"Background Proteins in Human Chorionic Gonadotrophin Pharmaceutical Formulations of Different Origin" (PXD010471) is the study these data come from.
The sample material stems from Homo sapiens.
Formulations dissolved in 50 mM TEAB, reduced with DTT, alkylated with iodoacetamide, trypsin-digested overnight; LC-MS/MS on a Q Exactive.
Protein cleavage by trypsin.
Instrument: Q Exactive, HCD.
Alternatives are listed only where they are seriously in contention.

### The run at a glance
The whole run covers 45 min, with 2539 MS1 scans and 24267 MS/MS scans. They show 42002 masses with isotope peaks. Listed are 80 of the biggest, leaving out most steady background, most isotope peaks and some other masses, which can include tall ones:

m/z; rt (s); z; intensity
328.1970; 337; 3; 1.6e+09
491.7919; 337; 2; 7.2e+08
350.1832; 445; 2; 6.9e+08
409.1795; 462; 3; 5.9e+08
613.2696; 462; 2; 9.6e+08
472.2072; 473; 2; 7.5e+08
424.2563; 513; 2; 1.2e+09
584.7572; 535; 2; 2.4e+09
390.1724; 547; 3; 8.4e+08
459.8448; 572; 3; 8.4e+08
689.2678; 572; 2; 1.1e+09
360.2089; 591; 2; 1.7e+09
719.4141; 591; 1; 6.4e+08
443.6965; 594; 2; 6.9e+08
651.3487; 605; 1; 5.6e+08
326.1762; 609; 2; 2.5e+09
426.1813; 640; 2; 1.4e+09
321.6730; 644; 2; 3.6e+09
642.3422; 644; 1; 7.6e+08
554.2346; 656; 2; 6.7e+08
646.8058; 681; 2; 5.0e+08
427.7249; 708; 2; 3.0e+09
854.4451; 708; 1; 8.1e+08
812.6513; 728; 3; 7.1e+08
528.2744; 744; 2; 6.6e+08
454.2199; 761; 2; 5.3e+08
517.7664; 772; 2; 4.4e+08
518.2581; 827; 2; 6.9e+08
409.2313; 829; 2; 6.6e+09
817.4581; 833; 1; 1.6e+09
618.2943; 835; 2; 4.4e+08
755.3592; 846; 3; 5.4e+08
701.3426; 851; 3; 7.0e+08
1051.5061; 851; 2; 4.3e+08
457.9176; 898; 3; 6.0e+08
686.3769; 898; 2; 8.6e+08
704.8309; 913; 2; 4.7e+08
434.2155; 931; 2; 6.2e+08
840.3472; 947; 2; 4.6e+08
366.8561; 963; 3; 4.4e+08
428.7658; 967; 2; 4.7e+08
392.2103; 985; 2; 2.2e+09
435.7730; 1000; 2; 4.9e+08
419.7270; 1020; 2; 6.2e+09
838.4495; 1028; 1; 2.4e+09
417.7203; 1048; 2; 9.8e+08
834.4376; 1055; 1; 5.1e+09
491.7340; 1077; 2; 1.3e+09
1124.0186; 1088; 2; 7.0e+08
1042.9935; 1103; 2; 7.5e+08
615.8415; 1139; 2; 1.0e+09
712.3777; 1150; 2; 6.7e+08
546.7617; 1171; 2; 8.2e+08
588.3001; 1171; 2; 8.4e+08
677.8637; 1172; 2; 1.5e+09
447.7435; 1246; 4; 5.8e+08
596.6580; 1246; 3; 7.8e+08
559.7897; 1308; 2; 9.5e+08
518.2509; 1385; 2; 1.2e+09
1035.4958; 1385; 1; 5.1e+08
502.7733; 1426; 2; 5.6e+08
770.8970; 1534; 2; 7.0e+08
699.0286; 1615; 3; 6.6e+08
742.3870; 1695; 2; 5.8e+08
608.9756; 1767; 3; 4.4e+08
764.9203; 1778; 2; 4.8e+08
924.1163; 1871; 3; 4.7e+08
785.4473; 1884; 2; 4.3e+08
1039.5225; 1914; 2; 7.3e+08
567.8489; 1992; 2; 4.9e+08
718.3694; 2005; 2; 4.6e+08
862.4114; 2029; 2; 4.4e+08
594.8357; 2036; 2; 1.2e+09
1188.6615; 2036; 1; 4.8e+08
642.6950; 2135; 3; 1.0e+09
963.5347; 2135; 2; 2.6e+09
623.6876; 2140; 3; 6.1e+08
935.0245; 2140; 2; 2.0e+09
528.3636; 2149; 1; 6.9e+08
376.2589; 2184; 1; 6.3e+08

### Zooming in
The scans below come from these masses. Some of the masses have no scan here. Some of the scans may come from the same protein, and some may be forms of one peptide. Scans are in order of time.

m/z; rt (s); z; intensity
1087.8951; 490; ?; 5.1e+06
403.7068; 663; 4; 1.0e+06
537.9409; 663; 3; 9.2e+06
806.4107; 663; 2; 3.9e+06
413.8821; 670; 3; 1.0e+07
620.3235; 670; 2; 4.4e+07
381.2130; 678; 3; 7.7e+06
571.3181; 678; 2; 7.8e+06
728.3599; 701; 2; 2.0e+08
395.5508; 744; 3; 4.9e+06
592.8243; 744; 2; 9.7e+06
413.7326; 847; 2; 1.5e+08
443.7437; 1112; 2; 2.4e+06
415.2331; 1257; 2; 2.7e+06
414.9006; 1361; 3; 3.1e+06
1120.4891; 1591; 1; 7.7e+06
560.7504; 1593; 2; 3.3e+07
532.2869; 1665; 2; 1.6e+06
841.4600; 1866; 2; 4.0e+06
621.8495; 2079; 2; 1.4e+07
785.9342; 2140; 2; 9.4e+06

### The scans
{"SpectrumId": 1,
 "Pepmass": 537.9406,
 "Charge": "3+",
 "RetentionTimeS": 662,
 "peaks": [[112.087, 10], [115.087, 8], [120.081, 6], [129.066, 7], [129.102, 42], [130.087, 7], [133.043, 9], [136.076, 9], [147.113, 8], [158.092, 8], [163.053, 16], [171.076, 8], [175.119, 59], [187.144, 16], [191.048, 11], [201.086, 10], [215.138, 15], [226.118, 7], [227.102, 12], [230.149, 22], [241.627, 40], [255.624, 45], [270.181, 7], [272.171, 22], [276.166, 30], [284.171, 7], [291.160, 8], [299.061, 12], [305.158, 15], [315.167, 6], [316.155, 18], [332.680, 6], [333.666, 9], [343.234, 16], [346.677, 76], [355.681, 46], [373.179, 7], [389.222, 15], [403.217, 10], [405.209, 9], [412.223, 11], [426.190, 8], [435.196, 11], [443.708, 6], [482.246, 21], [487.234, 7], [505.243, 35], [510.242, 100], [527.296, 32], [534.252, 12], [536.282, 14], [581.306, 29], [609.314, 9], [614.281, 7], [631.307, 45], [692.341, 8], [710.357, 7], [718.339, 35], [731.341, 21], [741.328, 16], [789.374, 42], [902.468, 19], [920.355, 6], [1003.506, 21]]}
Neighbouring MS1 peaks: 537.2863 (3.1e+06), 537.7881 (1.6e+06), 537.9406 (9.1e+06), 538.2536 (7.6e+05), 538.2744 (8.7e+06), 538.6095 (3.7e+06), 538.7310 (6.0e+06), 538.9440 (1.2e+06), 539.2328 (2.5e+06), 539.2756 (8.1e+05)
Interpretation: RESHVTLASPEETR
Probability: 0.99
Other possibilities: nothing close
From: Vasorin (VASN, Q6EMK4)
What each peak is:
imm. R-NH3 112.087
y1-NH3 158.092
y1 175.119
internal TL-CO 187.144
internal TL 215.138
internal PE 227.102
b4^2 255.624
y2 276.166
b5^2 305.158
y5^2 316.155
b6-H2O^2 346.677
b6^2 355.681
b3 373.179
b7-H2O^2 403.217
y3 405.209
b7^2 412.223
a4 482.246
b4 510.242
y4 534.252
b5 609.314
y5-NH3 614.281
y5 631.307
b6-H2O 692.341
b6 710.357
y6 718.339
y7 789.374
y9 1003.506

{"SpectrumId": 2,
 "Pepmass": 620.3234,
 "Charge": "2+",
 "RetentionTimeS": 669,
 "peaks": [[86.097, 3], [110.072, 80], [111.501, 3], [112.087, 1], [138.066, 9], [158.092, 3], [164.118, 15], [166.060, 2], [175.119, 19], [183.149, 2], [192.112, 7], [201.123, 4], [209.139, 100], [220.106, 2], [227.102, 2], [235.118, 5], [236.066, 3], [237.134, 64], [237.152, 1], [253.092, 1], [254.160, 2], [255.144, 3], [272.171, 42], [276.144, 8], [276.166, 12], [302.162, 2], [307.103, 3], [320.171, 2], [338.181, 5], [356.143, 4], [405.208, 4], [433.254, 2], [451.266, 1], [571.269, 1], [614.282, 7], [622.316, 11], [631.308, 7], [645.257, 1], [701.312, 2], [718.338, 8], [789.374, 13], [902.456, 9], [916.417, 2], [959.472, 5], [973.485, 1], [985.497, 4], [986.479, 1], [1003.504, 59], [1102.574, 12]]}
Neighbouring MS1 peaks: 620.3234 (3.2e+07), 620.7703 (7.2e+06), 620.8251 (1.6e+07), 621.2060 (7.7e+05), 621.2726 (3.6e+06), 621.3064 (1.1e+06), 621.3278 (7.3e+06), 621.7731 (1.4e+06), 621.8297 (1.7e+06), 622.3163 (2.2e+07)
Against scan 1, the neutral mass is about 372.17 Da lighter. Shared peaks include scan 1's y1, y2, y3, y5, y6, y7 and y9. Moved by the same mass: scan 1's b6 to 338.181 (b3 here).
Interpretation: HVTLASPEETR
Probability: 0.99
Other possibilities: nothing close
From: Vasorin (VASN, Q6EMK4)
What each peak is:
imm. L/I 86.097
imm. H 110.072
imm. R-NH3 112.087
y1-NH3 158.092
y1 175.119
internal VT 201.123
a2 209.139
internal PE 227.102
b2 237.134
y2 276.166
b3-H2O 320.171
b3 338.181
internal PEE 356.143
y3 405.208
b4-H2O 433.254
b4 451.266
y5-NH3 614.282
y5 631.308
y6-NH3 701.312
y6 718.338
y7 789.374
y8 902.456
y9-H2O 985.497
y9-NH3 986.479
y9 1003.504
y10 1102.574

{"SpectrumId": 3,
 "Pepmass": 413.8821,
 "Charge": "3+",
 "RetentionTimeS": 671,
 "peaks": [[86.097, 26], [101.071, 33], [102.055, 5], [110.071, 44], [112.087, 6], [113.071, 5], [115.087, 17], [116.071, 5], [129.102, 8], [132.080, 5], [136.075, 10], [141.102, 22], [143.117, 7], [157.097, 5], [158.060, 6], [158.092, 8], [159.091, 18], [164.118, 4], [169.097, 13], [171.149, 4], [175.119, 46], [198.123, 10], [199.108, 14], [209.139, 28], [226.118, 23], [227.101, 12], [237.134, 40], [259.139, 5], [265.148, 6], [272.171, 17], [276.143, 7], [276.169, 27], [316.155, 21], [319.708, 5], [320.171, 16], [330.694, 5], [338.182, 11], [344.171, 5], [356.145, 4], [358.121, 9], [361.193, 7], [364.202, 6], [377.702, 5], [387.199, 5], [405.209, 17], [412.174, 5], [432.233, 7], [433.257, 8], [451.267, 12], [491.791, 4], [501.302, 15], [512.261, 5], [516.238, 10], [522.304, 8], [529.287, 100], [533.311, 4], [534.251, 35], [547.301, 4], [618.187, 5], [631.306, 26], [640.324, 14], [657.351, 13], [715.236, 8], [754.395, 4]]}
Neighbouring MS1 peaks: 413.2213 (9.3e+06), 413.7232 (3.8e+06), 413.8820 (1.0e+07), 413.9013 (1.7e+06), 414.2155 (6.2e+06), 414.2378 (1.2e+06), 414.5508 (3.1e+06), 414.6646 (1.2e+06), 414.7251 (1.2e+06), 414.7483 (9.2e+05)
Same neutral mass as scan 2, in a different charge state and at about the same time. Shared peaks include that scan's b2, b3, b4, y1, y2, y3 and y5.
Interpretation: HVTLASPEETR
Probability: 0.99
Other possibilities: nothing close
From: Vasorin (VASN, Q6EMK4)
What each peak is:
imm. L/I 86.097
imm. E 102.055
imm. H 110.071
imm. R-NH3 112.087
y1-NH3 158.092
y1 175.119
internal PE-CO 199.108
a2 209.139
internal PE 227.101
b2 237.134
y2-NH3 259.139
y2 276.169
y5^2 316.155
b3-H2O 320.171
b3 338.182
internal PEE 356.145
y3-H2O 387.199
y3 405.209
b4-H2O 433.257
b4 451.267
y4-H2O 516.238
b5 522.304
y4 534.251
y5 631.306

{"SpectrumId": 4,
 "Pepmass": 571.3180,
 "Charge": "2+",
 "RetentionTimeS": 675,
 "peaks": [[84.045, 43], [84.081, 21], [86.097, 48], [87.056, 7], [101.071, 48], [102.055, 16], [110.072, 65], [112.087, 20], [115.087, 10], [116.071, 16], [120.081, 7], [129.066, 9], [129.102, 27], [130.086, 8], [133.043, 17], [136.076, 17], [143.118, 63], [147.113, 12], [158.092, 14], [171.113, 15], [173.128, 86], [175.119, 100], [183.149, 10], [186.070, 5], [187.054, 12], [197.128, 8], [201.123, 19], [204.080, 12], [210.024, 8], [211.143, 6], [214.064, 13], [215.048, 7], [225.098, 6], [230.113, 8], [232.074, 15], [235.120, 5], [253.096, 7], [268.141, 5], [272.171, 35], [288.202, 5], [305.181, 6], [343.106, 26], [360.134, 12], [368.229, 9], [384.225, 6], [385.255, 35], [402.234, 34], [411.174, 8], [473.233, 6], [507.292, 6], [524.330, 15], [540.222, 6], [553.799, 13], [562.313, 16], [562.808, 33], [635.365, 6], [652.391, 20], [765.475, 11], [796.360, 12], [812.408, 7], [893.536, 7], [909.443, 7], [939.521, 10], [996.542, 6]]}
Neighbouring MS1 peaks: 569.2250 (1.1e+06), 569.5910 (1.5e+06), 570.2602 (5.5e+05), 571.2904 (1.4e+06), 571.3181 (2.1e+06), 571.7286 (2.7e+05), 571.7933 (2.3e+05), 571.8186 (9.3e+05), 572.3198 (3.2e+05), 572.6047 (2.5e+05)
Interpretation: QCQLQRPLR
Probability: 0.99
Other possibilities: nothing close
From: Endosialin (CD248, Q9HCU0)
What each peak is:
imm. Q-NH3 84.045
imm. L/I 86.097
a1 101.071
imm. R-NH3 112.087
y1-NH3 158.092
y1 175.119
a2 204.080
b2-H2O 214.064
b2-NH3 215.048
b2 232.074
y2 288.202
b3-NH3 343.106
b3 360.134
y3-NH3 368.229
y3 385.255
y8^2 507.292
y4-NH3 524.330
precursor-H2O^2 562.313
precursor-NH3^2 562.808
y5-NH3 652.391
y6-NH3 765.475
y7-NH3 893.536
y8-NH3 996.542

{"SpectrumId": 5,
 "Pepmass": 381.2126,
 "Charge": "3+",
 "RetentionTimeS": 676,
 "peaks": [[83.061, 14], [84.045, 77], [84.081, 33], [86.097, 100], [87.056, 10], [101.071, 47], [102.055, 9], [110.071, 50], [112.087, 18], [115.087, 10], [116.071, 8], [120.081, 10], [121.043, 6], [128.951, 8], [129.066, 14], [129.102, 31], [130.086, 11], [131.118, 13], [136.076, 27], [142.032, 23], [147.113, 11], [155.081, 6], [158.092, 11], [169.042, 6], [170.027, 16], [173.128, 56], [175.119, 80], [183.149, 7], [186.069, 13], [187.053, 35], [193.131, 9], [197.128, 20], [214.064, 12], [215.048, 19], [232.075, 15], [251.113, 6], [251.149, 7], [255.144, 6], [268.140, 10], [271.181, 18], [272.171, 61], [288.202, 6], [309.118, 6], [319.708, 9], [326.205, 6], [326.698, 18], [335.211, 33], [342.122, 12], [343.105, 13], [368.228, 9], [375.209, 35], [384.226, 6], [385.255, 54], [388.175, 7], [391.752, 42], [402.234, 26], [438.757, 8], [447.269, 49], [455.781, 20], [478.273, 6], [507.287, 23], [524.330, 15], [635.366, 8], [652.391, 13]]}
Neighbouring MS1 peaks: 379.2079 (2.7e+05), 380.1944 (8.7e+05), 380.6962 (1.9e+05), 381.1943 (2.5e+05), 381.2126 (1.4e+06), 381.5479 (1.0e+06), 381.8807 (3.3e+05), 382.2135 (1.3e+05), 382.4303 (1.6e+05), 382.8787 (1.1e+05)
Same neutral mass as scan 4, in a different charge state and at about the same time. Recurring here: scan 4's b2, y1, y2, y3 and y8^2.
Interpretation: QCQLQRPLR
Probability: 0.99
Other possibilities: nothing close
From: Endosialin (CD248, Q9HCU0)
What each peak is:
imm. Q-NH3 84.045
imm. L/I 86.097
a1 101.071
imm. R-NH3 112.087
y1-NH3 158.092
y1 175.119
y3^2 193.131
b2-H2O 214.064
b2-NH3 215.048
b2 232.075
y4^2 271.181
y2 288.202
y5-NH3^2 326.698
y5^2 335.211
b3-H2O 342.122
b3-NH3 343.105
y3-NH3 368.228
precursor-H2O^3 375.209
y3 385.255
y6^2 391.752
y7-NH3^2 447.269
y7^2 455.781
y8^2 507.287
y4-NH3 524.330
y5-NH3 652.391

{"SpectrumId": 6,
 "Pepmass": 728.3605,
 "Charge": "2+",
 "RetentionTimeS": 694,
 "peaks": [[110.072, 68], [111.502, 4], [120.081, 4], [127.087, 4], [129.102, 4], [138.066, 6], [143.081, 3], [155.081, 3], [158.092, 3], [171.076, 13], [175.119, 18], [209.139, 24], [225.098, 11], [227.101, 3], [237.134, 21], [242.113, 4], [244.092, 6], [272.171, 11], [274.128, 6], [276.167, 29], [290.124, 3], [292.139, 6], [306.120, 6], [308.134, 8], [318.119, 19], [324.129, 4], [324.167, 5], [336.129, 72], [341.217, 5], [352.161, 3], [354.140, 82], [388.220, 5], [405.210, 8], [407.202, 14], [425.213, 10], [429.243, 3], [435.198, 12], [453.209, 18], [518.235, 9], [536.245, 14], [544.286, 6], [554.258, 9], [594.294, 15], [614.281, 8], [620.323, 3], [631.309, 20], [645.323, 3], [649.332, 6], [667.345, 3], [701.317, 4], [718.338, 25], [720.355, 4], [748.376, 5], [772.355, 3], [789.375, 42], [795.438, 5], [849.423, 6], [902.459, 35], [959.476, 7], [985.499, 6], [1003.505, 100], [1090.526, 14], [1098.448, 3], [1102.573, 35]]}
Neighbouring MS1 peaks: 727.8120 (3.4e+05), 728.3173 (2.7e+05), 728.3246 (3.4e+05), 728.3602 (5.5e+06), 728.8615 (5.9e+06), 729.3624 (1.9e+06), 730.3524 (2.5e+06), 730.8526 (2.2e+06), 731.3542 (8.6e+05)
Relative to scan 1, the neutral mass is about 156.09 Da lighter. Shared peaks include that scan's y1, y2, y3, y5, y6, y7 and y9. Shifted by that mass: scan 1's b4 to 354.140 (b3 here), b6 to 554.258 (b5 here).
Interpretation: ESHVTLASPEETR
Probability: 0.99
Other possibilities: nothing close
From: Vasorin (VASN, Q6EMK4)
What each peak is:
imm. H 110.072
y1-NH3 158.092
y1 175.119
internal HV-CO 209.139
internal SH 225.098
internal PE 227.101
internal HV 237.134
y2 276.167
internal SHV 324.167
b3-H2O 336.129
b3 354.140
y3 405.210
a4 425.213
b4-H2O 435.198
b4 453.209
b5-H2O 536.245
b5 554.258
y5-NH3 614.281
y11^2 620.323
y5 631.309
b6-H2O 649.332
b6 667.345
y6-NH3 701.317
y6 718.338
y7-NH3 772.355
y7 789.375
y8 902.459
y9-H2O 985.499
y9 1003.505
y10 1102.573

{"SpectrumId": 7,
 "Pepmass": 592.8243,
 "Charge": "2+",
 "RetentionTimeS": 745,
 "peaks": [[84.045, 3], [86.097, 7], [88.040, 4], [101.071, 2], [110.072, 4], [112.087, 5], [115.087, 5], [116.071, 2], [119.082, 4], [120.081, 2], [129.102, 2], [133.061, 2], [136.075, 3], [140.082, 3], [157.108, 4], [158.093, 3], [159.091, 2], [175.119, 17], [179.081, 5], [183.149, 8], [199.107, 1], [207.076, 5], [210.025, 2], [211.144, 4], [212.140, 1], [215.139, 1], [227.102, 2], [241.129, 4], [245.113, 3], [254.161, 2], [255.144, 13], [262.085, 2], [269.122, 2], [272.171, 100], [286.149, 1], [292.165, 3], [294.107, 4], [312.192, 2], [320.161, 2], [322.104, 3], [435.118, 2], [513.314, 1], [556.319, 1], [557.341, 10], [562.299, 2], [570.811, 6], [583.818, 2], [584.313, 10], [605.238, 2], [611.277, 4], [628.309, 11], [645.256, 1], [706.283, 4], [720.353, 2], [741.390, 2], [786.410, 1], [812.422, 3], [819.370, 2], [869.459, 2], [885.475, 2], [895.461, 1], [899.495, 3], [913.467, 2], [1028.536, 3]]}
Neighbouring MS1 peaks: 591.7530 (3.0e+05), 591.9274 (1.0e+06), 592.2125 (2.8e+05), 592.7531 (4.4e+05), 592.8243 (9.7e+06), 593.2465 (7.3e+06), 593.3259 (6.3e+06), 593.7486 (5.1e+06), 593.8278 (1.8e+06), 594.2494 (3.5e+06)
Interpretation: RELGGDLATPR
Probability: 0.99
Other possibilities: nothing close
From: Endosialin (CD248, Q9HCU0)
What each peak is:
imm. E-H2O 84.045
imm. L/I 86.097
imm. D 88.040
imm. R-NH3 112.087
y1-H2O 157.108
y1-NH3 158.093
y1 175.119
internal TP 199.107
y2-H2O 254.161
y2-NH3 255.144
b2-NH3 269.122
y2 272.171
b2 286.149
y5 557.341
precursor-H2O^2 583.818
precursor-NH3^2 584.313
b6-NH3 611.277
b6 628.309
b7 741.390
y8 786.410
b8 812.422
a9 885.475
b9-H2O 895.461
y9 899.495
b9 913.467
y10 1028.536

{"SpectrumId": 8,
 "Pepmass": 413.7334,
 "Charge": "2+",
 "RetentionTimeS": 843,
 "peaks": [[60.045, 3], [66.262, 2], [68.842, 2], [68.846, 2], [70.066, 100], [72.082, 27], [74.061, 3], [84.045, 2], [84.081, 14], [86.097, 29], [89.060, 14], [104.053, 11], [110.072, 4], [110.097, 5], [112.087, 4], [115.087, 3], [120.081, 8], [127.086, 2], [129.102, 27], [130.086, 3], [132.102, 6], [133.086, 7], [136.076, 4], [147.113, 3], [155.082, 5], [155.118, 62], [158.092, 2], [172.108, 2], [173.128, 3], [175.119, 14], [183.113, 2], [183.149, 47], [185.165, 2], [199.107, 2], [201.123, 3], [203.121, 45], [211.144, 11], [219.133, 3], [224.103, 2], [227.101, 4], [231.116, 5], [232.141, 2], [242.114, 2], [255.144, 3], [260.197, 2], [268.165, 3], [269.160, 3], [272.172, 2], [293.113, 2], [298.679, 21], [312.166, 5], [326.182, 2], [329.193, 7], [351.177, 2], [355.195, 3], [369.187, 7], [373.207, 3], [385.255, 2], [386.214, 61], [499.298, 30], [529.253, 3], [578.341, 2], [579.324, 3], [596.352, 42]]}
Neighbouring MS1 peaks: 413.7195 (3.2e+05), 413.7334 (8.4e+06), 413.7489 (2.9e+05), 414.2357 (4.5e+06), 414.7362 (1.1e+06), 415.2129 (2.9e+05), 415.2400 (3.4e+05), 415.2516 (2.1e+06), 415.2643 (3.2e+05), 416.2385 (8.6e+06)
Interpretation: VMPLGPGR
Probability: 0.99
Other possibilities: nothing close
From: Vasorin (VASN, Q6EMK4)
What each peak is:
imm. P 70.066
imm. V 72.082
imm. L/I 86.097
imm. M 104.053
imm. R-NH3 112.087
internal GP-CO 127.086
internal GP 155.082
y1-NH3 158.092
y1 175.119
internal PL-CO 183.149
a2 203.121
internal PL 211.144
b2 231.116
y2 232.141
internal PLG 268.165
y6^2 298.679
y3-NH3 312.166
y3 329.193
y4-NH3 369.187
y4 386.214
y5 499.298
y6-NH3 579.324
y6 596.352

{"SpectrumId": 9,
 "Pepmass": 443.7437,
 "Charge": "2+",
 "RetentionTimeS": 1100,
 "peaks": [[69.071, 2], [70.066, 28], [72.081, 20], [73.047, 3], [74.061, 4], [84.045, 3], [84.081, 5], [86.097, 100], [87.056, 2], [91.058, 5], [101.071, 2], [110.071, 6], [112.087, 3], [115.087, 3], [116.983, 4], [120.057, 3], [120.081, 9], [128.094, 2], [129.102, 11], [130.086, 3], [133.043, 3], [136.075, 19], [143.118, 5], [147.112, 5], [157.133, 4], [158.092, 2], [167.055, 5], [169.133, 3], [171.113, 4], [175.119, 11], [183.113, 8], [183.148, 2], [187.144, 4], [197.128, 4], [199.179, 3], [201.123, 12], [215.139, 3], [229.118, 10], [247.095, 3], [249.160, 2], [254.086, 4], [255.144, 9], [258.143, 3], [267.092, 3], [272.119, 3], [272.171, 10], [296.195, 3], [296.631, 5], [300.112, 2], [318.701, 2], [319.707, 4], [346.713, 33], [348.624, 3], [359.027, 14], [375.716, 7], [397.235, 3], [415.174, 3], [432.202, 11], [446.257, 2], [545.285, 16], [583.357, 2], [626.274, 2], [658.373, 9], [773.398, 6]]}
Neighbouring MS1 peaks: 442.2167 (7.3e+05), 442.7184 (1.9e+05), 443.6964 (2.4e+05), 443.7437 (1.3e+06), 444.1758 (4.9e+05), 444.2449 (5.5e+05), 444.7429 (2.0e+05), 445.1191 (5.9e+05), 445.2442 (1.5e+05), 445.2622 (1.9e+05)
Interpretation: LDIIC[+57.0215]PR
Probability: 0.99
Other possibilities: nothing close
From: Ephrin-B1 (EFNB1, P98172) (or a close relative)
What each peak is:
imm. P 70.066
imm. L/I 86.097
imm. R-NH3 112.087
imm. C(cam) 133.043
y1-NH3 158.092
y1 175.119
a2 201.123
b2 229.118
y2-NH3 255.144
y2 272.171
y3-NH3 415.174
y3 432.202
y4 545.285
y5 658.373
y6 773.398

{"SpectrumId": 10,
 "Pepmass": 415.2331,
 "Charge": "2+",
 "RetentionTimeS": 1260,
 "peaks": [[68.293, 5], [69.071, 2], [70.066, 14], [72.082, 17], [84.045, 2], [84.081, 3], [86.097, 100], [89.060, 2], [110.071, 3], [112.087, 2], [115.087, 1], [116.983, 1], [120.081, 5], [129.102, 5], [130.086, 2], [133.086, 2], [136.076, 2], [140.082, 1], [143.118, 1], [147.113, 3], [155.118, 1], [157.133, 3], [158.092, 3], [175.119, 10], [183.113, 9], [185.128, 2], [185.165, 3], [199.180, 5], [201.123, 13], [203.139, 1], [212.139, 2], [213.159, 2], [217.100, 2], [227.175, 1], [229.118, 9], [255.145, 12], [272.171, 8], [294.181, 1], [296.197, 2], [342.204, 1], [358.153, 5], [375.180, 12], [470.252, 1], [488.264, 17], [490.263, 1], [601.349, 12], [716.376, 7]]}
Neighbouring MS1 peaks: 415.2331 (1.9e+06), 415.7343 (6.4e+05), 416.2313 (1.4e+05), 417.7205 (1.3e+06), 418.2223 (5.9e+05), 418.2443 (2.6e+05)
Compared with scan 9, this peptide measures about 57.02 Da lighter. The peaks in common include that scan's b2, y1 and y2. Shifted by that mass: that scan's y3 to 375.180, y4 to 488.264, y5 to 601.349, y6 to 716.376.
Interpretation: LDIICPR
Probability: 0.99
Other possibilities: nothing close
From: Ephrin-B1 (EFNB1, P98172) (or a close relative)
What each peak is:
imm. P 70.066
imm. L/I 86.097
imm. R-NH3 112.087
y1-NH3 158.092
y1 175.119
internal II-CO 199.180
a2 201.123
internal IC 217.100
internal II 227.175
b2 229.118
y2-NH3 255.145
y2 272.171
b3 342.204
y3-NH3 358.153
y3 375.180
y4-H2O 470.252
y4 488.264
y5 601.349
y6 716.376

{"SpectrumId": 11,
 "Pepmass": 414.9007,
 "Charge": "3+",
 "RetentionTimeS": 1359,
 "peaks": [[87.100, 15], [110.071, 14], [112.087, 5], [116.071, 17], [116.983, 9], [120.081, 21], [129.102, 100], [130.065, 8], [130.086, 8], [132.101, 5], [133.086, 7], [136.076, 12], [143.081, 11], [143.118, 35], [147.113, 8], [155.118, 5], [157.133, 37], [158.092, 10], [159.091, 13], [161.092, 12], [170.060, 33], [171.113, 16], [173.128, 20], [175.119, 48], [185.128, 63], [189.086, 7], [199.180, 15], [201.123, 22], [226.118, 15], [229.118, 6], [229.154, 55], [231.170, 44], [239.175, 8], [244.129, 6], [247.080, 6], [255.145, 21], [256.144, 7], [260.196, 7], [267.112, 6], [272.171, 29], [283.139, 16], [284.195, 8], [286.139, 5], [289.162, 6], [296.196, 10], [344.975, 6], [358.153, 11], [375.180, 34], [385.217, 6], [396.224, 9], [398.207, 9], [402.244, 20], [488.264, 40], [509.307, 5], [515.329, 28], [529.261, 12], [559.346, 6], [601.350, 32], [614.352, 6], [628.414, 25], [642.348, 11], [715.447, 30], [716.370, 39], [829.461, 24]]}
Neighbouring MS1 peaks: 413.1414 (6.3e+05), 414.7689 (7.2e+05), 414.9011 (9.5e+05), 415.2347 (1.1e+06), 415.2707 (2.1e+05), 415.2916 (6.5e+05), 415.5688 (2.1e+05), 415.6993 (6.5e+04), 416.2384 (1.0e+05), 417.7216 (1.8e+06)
Compared with scan 10, this peptide measures about 413.23 Da heavier. Recurring here: that scan's y1, y2, y3, y4, y5 and y6. Moved by the same mass: that scan's b2 to 642.348 (b6 here).
Interpretation: IGDKLDIICPR
Probability: 0.99
Other possibilities: nothing close
From: Ephrin-B1 (EFNB1, P98172)
What each peak is:
imm. R-NH3 112.087
a2 143.118
y1-NH3 158.092
b2 171.113
y1 175.119
y2-NH3 255.145
y2 272.171
b3 286.139
y3-NH3 358.153
y3 375.180
b4-H2O 396.224
y4 488.264
b5-H2O 509.307
y5 601.350
a6 614.352
b6 642.348
y6 716.370
y7 829.461

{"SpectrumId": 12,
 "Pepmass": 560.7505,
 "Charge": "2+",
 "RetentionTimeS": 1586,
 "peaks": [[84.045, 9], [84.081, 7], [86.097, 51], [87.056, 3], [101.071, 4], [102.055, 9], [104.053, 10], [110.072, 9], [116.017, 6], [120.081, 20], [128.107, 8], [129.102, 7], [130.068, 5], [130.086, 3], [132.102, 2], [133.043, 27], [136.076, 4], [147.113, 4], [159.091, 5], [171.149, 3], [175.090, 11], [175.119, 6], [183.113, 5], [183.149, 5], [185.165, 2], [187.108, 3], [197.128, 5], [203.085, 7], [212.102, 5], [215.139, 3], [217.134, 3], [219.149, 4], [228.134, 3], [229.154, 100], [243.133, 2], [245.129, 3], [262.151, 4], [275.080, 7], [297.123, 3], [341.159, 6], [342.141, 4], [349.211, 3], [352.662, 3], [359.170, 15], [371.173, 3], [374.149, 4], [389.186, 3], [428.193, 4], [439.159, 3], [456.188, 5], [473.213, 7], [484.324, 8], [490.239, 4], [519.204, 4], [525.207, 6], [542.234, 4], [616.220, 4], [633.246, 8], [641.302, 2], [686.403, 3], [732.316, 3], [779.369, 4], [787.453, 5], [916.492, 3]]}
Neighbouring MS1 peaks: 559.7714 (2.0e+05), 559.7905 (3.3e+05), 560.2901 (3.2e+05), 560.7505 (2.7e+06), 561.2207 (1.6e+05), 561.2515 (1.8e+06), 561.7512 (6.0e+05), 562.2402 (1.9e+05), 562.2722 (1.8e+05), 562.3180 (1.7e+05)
Interpretation: NPFNC[+57.0215]VC[+57.0215]PL
Probability: 0.99
Other possibilities: nothing close
From: Vasorin (VASN, Q6EMK4)
What each peak is:
imm. L/I 86.097
a1 87.056
imm. F 120.081
y1 132.102
imm. C(cam) 133.043
b2 212.102
internal PF-CO 217.134
y2 229.154
internal PF 245.129
internal NC[+57.0215] 275.080
b3-H2O 341.159
b3-NH3 342.141
b3 359.170
y3-H2O 371.173
internal NC[+57.0215]V 374.149
y3 389.186
b4-NH3 456.188
b4 473.213
internal PFNC[+57.0215] 519.204
b5-NH3 616.220
b5 633.246
b6 732.316

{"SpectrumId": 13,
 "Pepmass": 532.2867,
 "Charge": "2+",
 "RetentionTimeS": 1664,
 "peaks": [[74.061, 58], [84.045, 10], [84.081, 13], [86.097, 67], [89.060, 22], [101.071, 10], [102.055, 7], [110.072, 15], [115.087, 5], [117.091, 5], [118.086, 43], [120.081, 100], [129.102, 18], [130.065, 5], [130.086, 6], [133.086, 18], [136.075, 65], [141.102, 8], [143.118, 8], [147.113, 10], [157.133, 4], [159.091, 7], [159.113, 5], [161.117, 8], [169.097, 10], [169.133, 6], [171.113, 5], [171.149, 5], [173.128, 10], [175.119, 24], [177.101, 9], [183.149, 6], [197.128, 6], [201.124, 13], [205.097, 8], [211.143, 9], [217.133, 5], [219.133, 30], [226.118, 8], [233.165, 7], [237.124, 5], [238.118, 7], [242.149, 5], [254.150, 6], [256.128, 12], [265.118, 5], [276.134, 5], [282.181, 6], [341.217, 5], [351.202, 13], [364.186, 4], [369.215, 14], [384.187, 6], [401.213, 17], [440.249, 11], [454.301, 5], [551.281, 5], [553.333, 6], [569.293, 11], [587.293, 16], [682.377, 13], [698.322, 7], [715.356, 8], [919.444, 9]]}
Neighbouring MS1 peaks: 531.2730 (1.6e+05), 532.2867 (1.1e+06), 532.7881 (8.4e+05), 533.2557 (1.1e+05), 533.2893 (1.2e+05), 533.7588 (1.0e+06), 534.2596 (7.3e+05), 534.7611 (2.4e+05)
Interpretation: LPASLAEYTV
Probability: 0.99
Other possibilities: nothing close
From: Vasorin (VASN, Q6EMK4)
What each peak is:
imm. T 74.061
imm. E-H2O 84.045
imm. L/I 86.097
imm. E 102.055
y1 118.086
imm. Y 136.075
a2 183.149
y2-H2O 201.124
b2 211.143
y2 219.133
internal PAS-H2O 238.118
internal PAS 256.128
b3 282.181
a4 341.217
b4-H2O 351.202
y3-H2O 364.186
b4 369.215
internal PASLA 440.249
b6 553.333
internal PASLAE 569.293
b7 682.377

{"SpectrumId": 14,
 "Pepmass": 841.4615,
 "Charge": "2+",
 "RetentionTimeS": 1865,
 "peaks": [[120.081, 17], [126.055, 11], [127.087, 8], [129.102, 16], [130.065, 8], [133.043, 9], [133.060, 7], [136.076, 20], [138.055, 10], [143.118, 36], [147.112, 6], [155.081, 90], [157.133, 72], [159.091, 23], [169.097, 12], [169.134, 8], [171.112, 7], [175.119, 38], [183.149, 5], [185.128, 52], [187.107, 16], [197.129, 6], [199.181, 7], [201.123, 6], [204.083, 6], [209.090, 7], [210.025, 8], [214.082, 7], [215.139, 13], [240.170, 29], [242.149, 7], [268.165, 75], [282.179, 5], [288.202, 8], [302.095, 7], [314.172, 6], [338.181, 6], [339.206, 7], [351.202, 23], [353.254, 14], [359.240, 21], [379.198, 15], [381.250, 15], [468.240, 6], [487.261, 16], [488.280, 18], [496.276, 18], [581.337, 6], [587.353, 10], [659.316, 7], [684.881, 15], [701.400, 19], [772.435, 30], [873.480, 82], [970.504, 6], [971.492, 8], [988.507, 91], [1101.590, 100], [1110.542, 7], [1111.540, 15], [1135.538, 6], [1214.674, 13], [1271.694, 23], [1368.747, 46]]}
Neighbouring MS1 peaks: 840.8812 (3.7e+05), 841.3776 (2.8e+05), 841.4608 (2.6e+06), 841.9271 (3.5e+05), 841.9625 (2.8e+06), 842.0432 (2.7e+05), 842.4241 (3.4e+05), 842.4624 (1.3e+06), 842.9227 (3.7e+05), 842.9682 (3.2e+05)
Interpretation: ALEPGILDTANVEALR
Probability: 0.99
Other possibilities: nothing close
From: Vasorin (VASN, Q6EMK4)
What each peak is:
internal PG-CO 127.087
internal GI-CO 143.118
internal PG 155.081
a2 157.133
internal GI 171.112
y1 175.119
b2 185.128
internal PGI 268.165
y2 288.202
b3 314.172
y3 359.240
internal PGIL 381.250
b5 468.240
y4 488.280
internal PGILD 496.276
b6 581.337
y5 587.353
y13^2 684.881
y6 701.400
y7 772.435
y8 873.480
y9-H2O 970.504
y9-NH3 971.492
y9 988.507
y10 1101.590
y11 1214.674
y12 1271.694
y13 1368.747

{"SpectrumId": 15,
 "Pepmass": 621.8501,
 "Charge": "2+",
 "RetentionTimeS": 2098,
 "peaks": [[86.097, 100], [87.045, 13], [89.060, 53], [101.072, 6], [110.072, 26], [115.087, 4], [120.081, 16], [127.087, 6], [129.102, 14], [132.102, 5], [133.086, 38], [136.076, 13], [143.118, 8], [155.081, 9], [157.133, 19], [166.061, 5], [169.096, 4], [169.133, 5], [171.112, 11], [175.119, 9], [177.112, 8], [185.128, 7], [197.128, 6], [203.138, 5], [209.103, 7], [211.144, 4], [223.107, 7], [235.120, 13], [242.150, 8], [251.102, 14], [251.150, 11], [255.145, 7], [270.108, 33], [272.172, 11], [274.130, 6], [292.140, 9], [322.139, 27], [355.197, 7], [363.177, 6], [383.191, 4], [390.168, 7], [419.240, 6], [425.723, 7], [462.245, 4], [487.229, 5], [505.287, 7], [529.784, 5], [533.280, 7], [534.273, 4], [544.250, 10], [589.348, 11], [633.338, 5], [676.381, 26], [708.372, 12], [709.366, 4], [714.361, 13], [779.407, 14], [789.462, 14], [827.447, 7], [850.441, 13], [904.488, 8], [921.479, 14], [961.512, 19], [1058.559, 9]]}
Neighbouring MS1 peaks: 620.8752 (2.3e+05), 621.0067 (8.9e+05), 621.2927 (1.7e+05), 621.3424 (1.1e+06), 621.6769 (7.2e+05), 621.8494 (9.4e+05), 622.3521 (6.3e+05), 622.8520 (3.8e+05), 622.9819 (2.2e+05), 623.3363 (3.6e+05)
Interpretation: ALPGDLSGLFPR
Probability: 0.99
Other possibilities: nothing close
From: Vasorin (VASN, Q6EMK4)
What each peak is:
imm. L/I 86.097
imm. F 120.081
a2 157.133
y1 175.119
b2 185.128
y2-NH3 255.145
internal PGD 270.108
y2 272.172
internal LPGD 383.191
y3 419.240
y10^2 529.784
y5 589.348
y6 676.381
y7 789.462
y8 904.488
y9 961.512
y10 1058.559

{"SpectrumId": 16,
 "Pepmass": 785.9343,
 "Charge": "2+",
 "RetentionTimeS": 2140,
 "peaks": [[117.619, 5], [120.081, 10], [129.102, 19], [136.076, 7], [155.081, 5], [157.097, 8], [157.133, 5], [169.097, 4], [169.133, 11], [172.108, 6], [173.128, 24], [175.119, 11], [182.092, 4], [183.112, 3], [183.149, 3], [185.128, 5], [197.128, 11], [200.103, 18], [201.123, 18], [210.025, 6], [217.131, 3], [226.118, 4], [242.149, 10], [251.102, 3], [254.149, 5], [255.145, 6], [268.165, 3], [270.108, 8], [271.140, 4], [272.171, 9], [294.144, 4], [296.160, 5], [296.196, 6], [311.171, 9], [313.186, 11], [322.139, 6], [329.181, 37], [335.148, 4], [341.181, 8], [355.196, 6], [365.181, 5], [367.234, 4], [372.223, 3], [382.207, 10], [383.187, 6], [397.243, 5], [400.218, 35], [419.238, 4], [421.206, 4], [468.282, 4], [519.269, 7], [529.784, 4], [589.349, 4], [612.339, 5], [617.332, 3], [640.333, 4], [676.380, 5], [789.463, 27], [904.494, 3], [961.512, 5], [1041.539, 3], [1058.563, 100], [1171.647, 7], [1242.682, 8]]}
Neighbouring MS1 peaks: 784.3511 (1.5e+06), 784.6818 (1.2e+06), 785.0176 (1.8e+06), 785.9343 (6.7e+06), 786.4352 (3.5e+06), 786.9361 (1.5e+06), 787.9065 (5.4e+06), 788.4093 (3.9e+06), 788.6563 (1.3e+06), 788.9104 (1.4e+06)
Relative to scan 15, the neutral mass is about 328.17 Da heavier. Shared peaks include that scan's y3, y5, y6, y7, y8, y9, y10 and y10^2.
Interpretation: SLQALPGDLSGLFPR
Probability: 0.99
Other possibilities: nothing close
From: Vasorin (VASN, Q6EMK4)
What each peak is:
imm. F 120.081
internal PG 155.081
internal AL-CO 157.133
internal QA-CO 172.108
a2 173.128
y1 175.119
b2-H2O 183.112
internal AL 185.128
internal QA 200.103
b2 201.123
internal LQ 242.149
y2-NH3 255.145
internal LPG 268.165
internal PGD 270.108
y2 272.171
b3-H2O 311.171
internal LQA 313.186
b3 329.181
a4 372.223
b4-H2O 382.207
b4 400.218
y3 419.238
y10^2 529.784
y5 589.349
y6 676.380
y7 789.463
y8 904.494
y9 961.512
y10-NH3 1041.539
y10 1058.563
y11 1171.647
y12 1242.682

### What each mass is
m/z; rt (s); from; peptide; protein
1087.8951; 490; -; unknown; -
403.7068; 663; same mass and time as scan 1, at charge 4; RESHVTLASPEETR; VASN
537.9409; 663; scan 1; RESHVTLASPEETR; VASN
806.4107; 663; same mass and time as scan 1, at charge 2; RESHVTLASPEETR; VASN
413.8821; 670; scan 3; HVTLASPEETR; VASN
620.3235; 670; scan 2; HVTLASPEETR; VASN
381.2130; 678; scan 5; QCQLQRPLR; CD248
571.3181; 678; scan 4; QCQLQRPLR; CD248
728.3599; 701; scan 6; ESHVTLASPEETR; VASN
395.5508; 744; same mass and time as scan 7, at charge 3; RELGGDLATPR; CD248
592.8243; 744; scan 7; RELGGDLATPR; CD248
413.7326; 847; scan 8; VMPLGPGR; VASN
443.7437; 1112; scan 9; LDIIC[+57.0215]PR; EFNB1 (or a close relative)
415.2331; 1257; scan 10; LDIICPR; EFNB1 (or a close relative)
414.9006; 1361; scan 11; IGDKLDIICPR; EFNB1
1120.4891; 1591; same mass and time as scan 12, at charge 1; NPFNC[+57.0215]VC[+57.0215]PL; VASN
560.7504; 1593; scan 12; NPFNC[+57.0215]VC[+57.0215]PL; VASN
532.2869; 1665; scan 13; LPASLAEYTV; VASN
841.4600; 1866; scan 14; ALEPGILDTANVEALR; VASN
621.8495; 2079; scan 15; ALPGDLSGLFPR; VASN
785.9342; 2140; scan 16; SLQALPGDLSGLFPR; VASN

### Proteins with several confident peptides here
- Scans 1, 2, 3, 6, 8, 12, 13, 14, 15 and 16: 9 peptides of Vasorin (VASN, Q6EMK4). These scans cover residues 183-198, 275-289, 298-306, 314-327, 513-522 and 535-542 of its 673 residues.
- Scans 4, 5 and 7: 2 peptides of Endosialin (CD248, Q9HCU0). These scans cover residues 52-62 and 93-101 of its 757 residues.
- Scans 9, 10 and 11: 2 peptides of Ephrin-B1 (EFNB1, P98172). These scans cover residues 56-66 of its 346 residues. 1 of the peptides could also come from a close relative.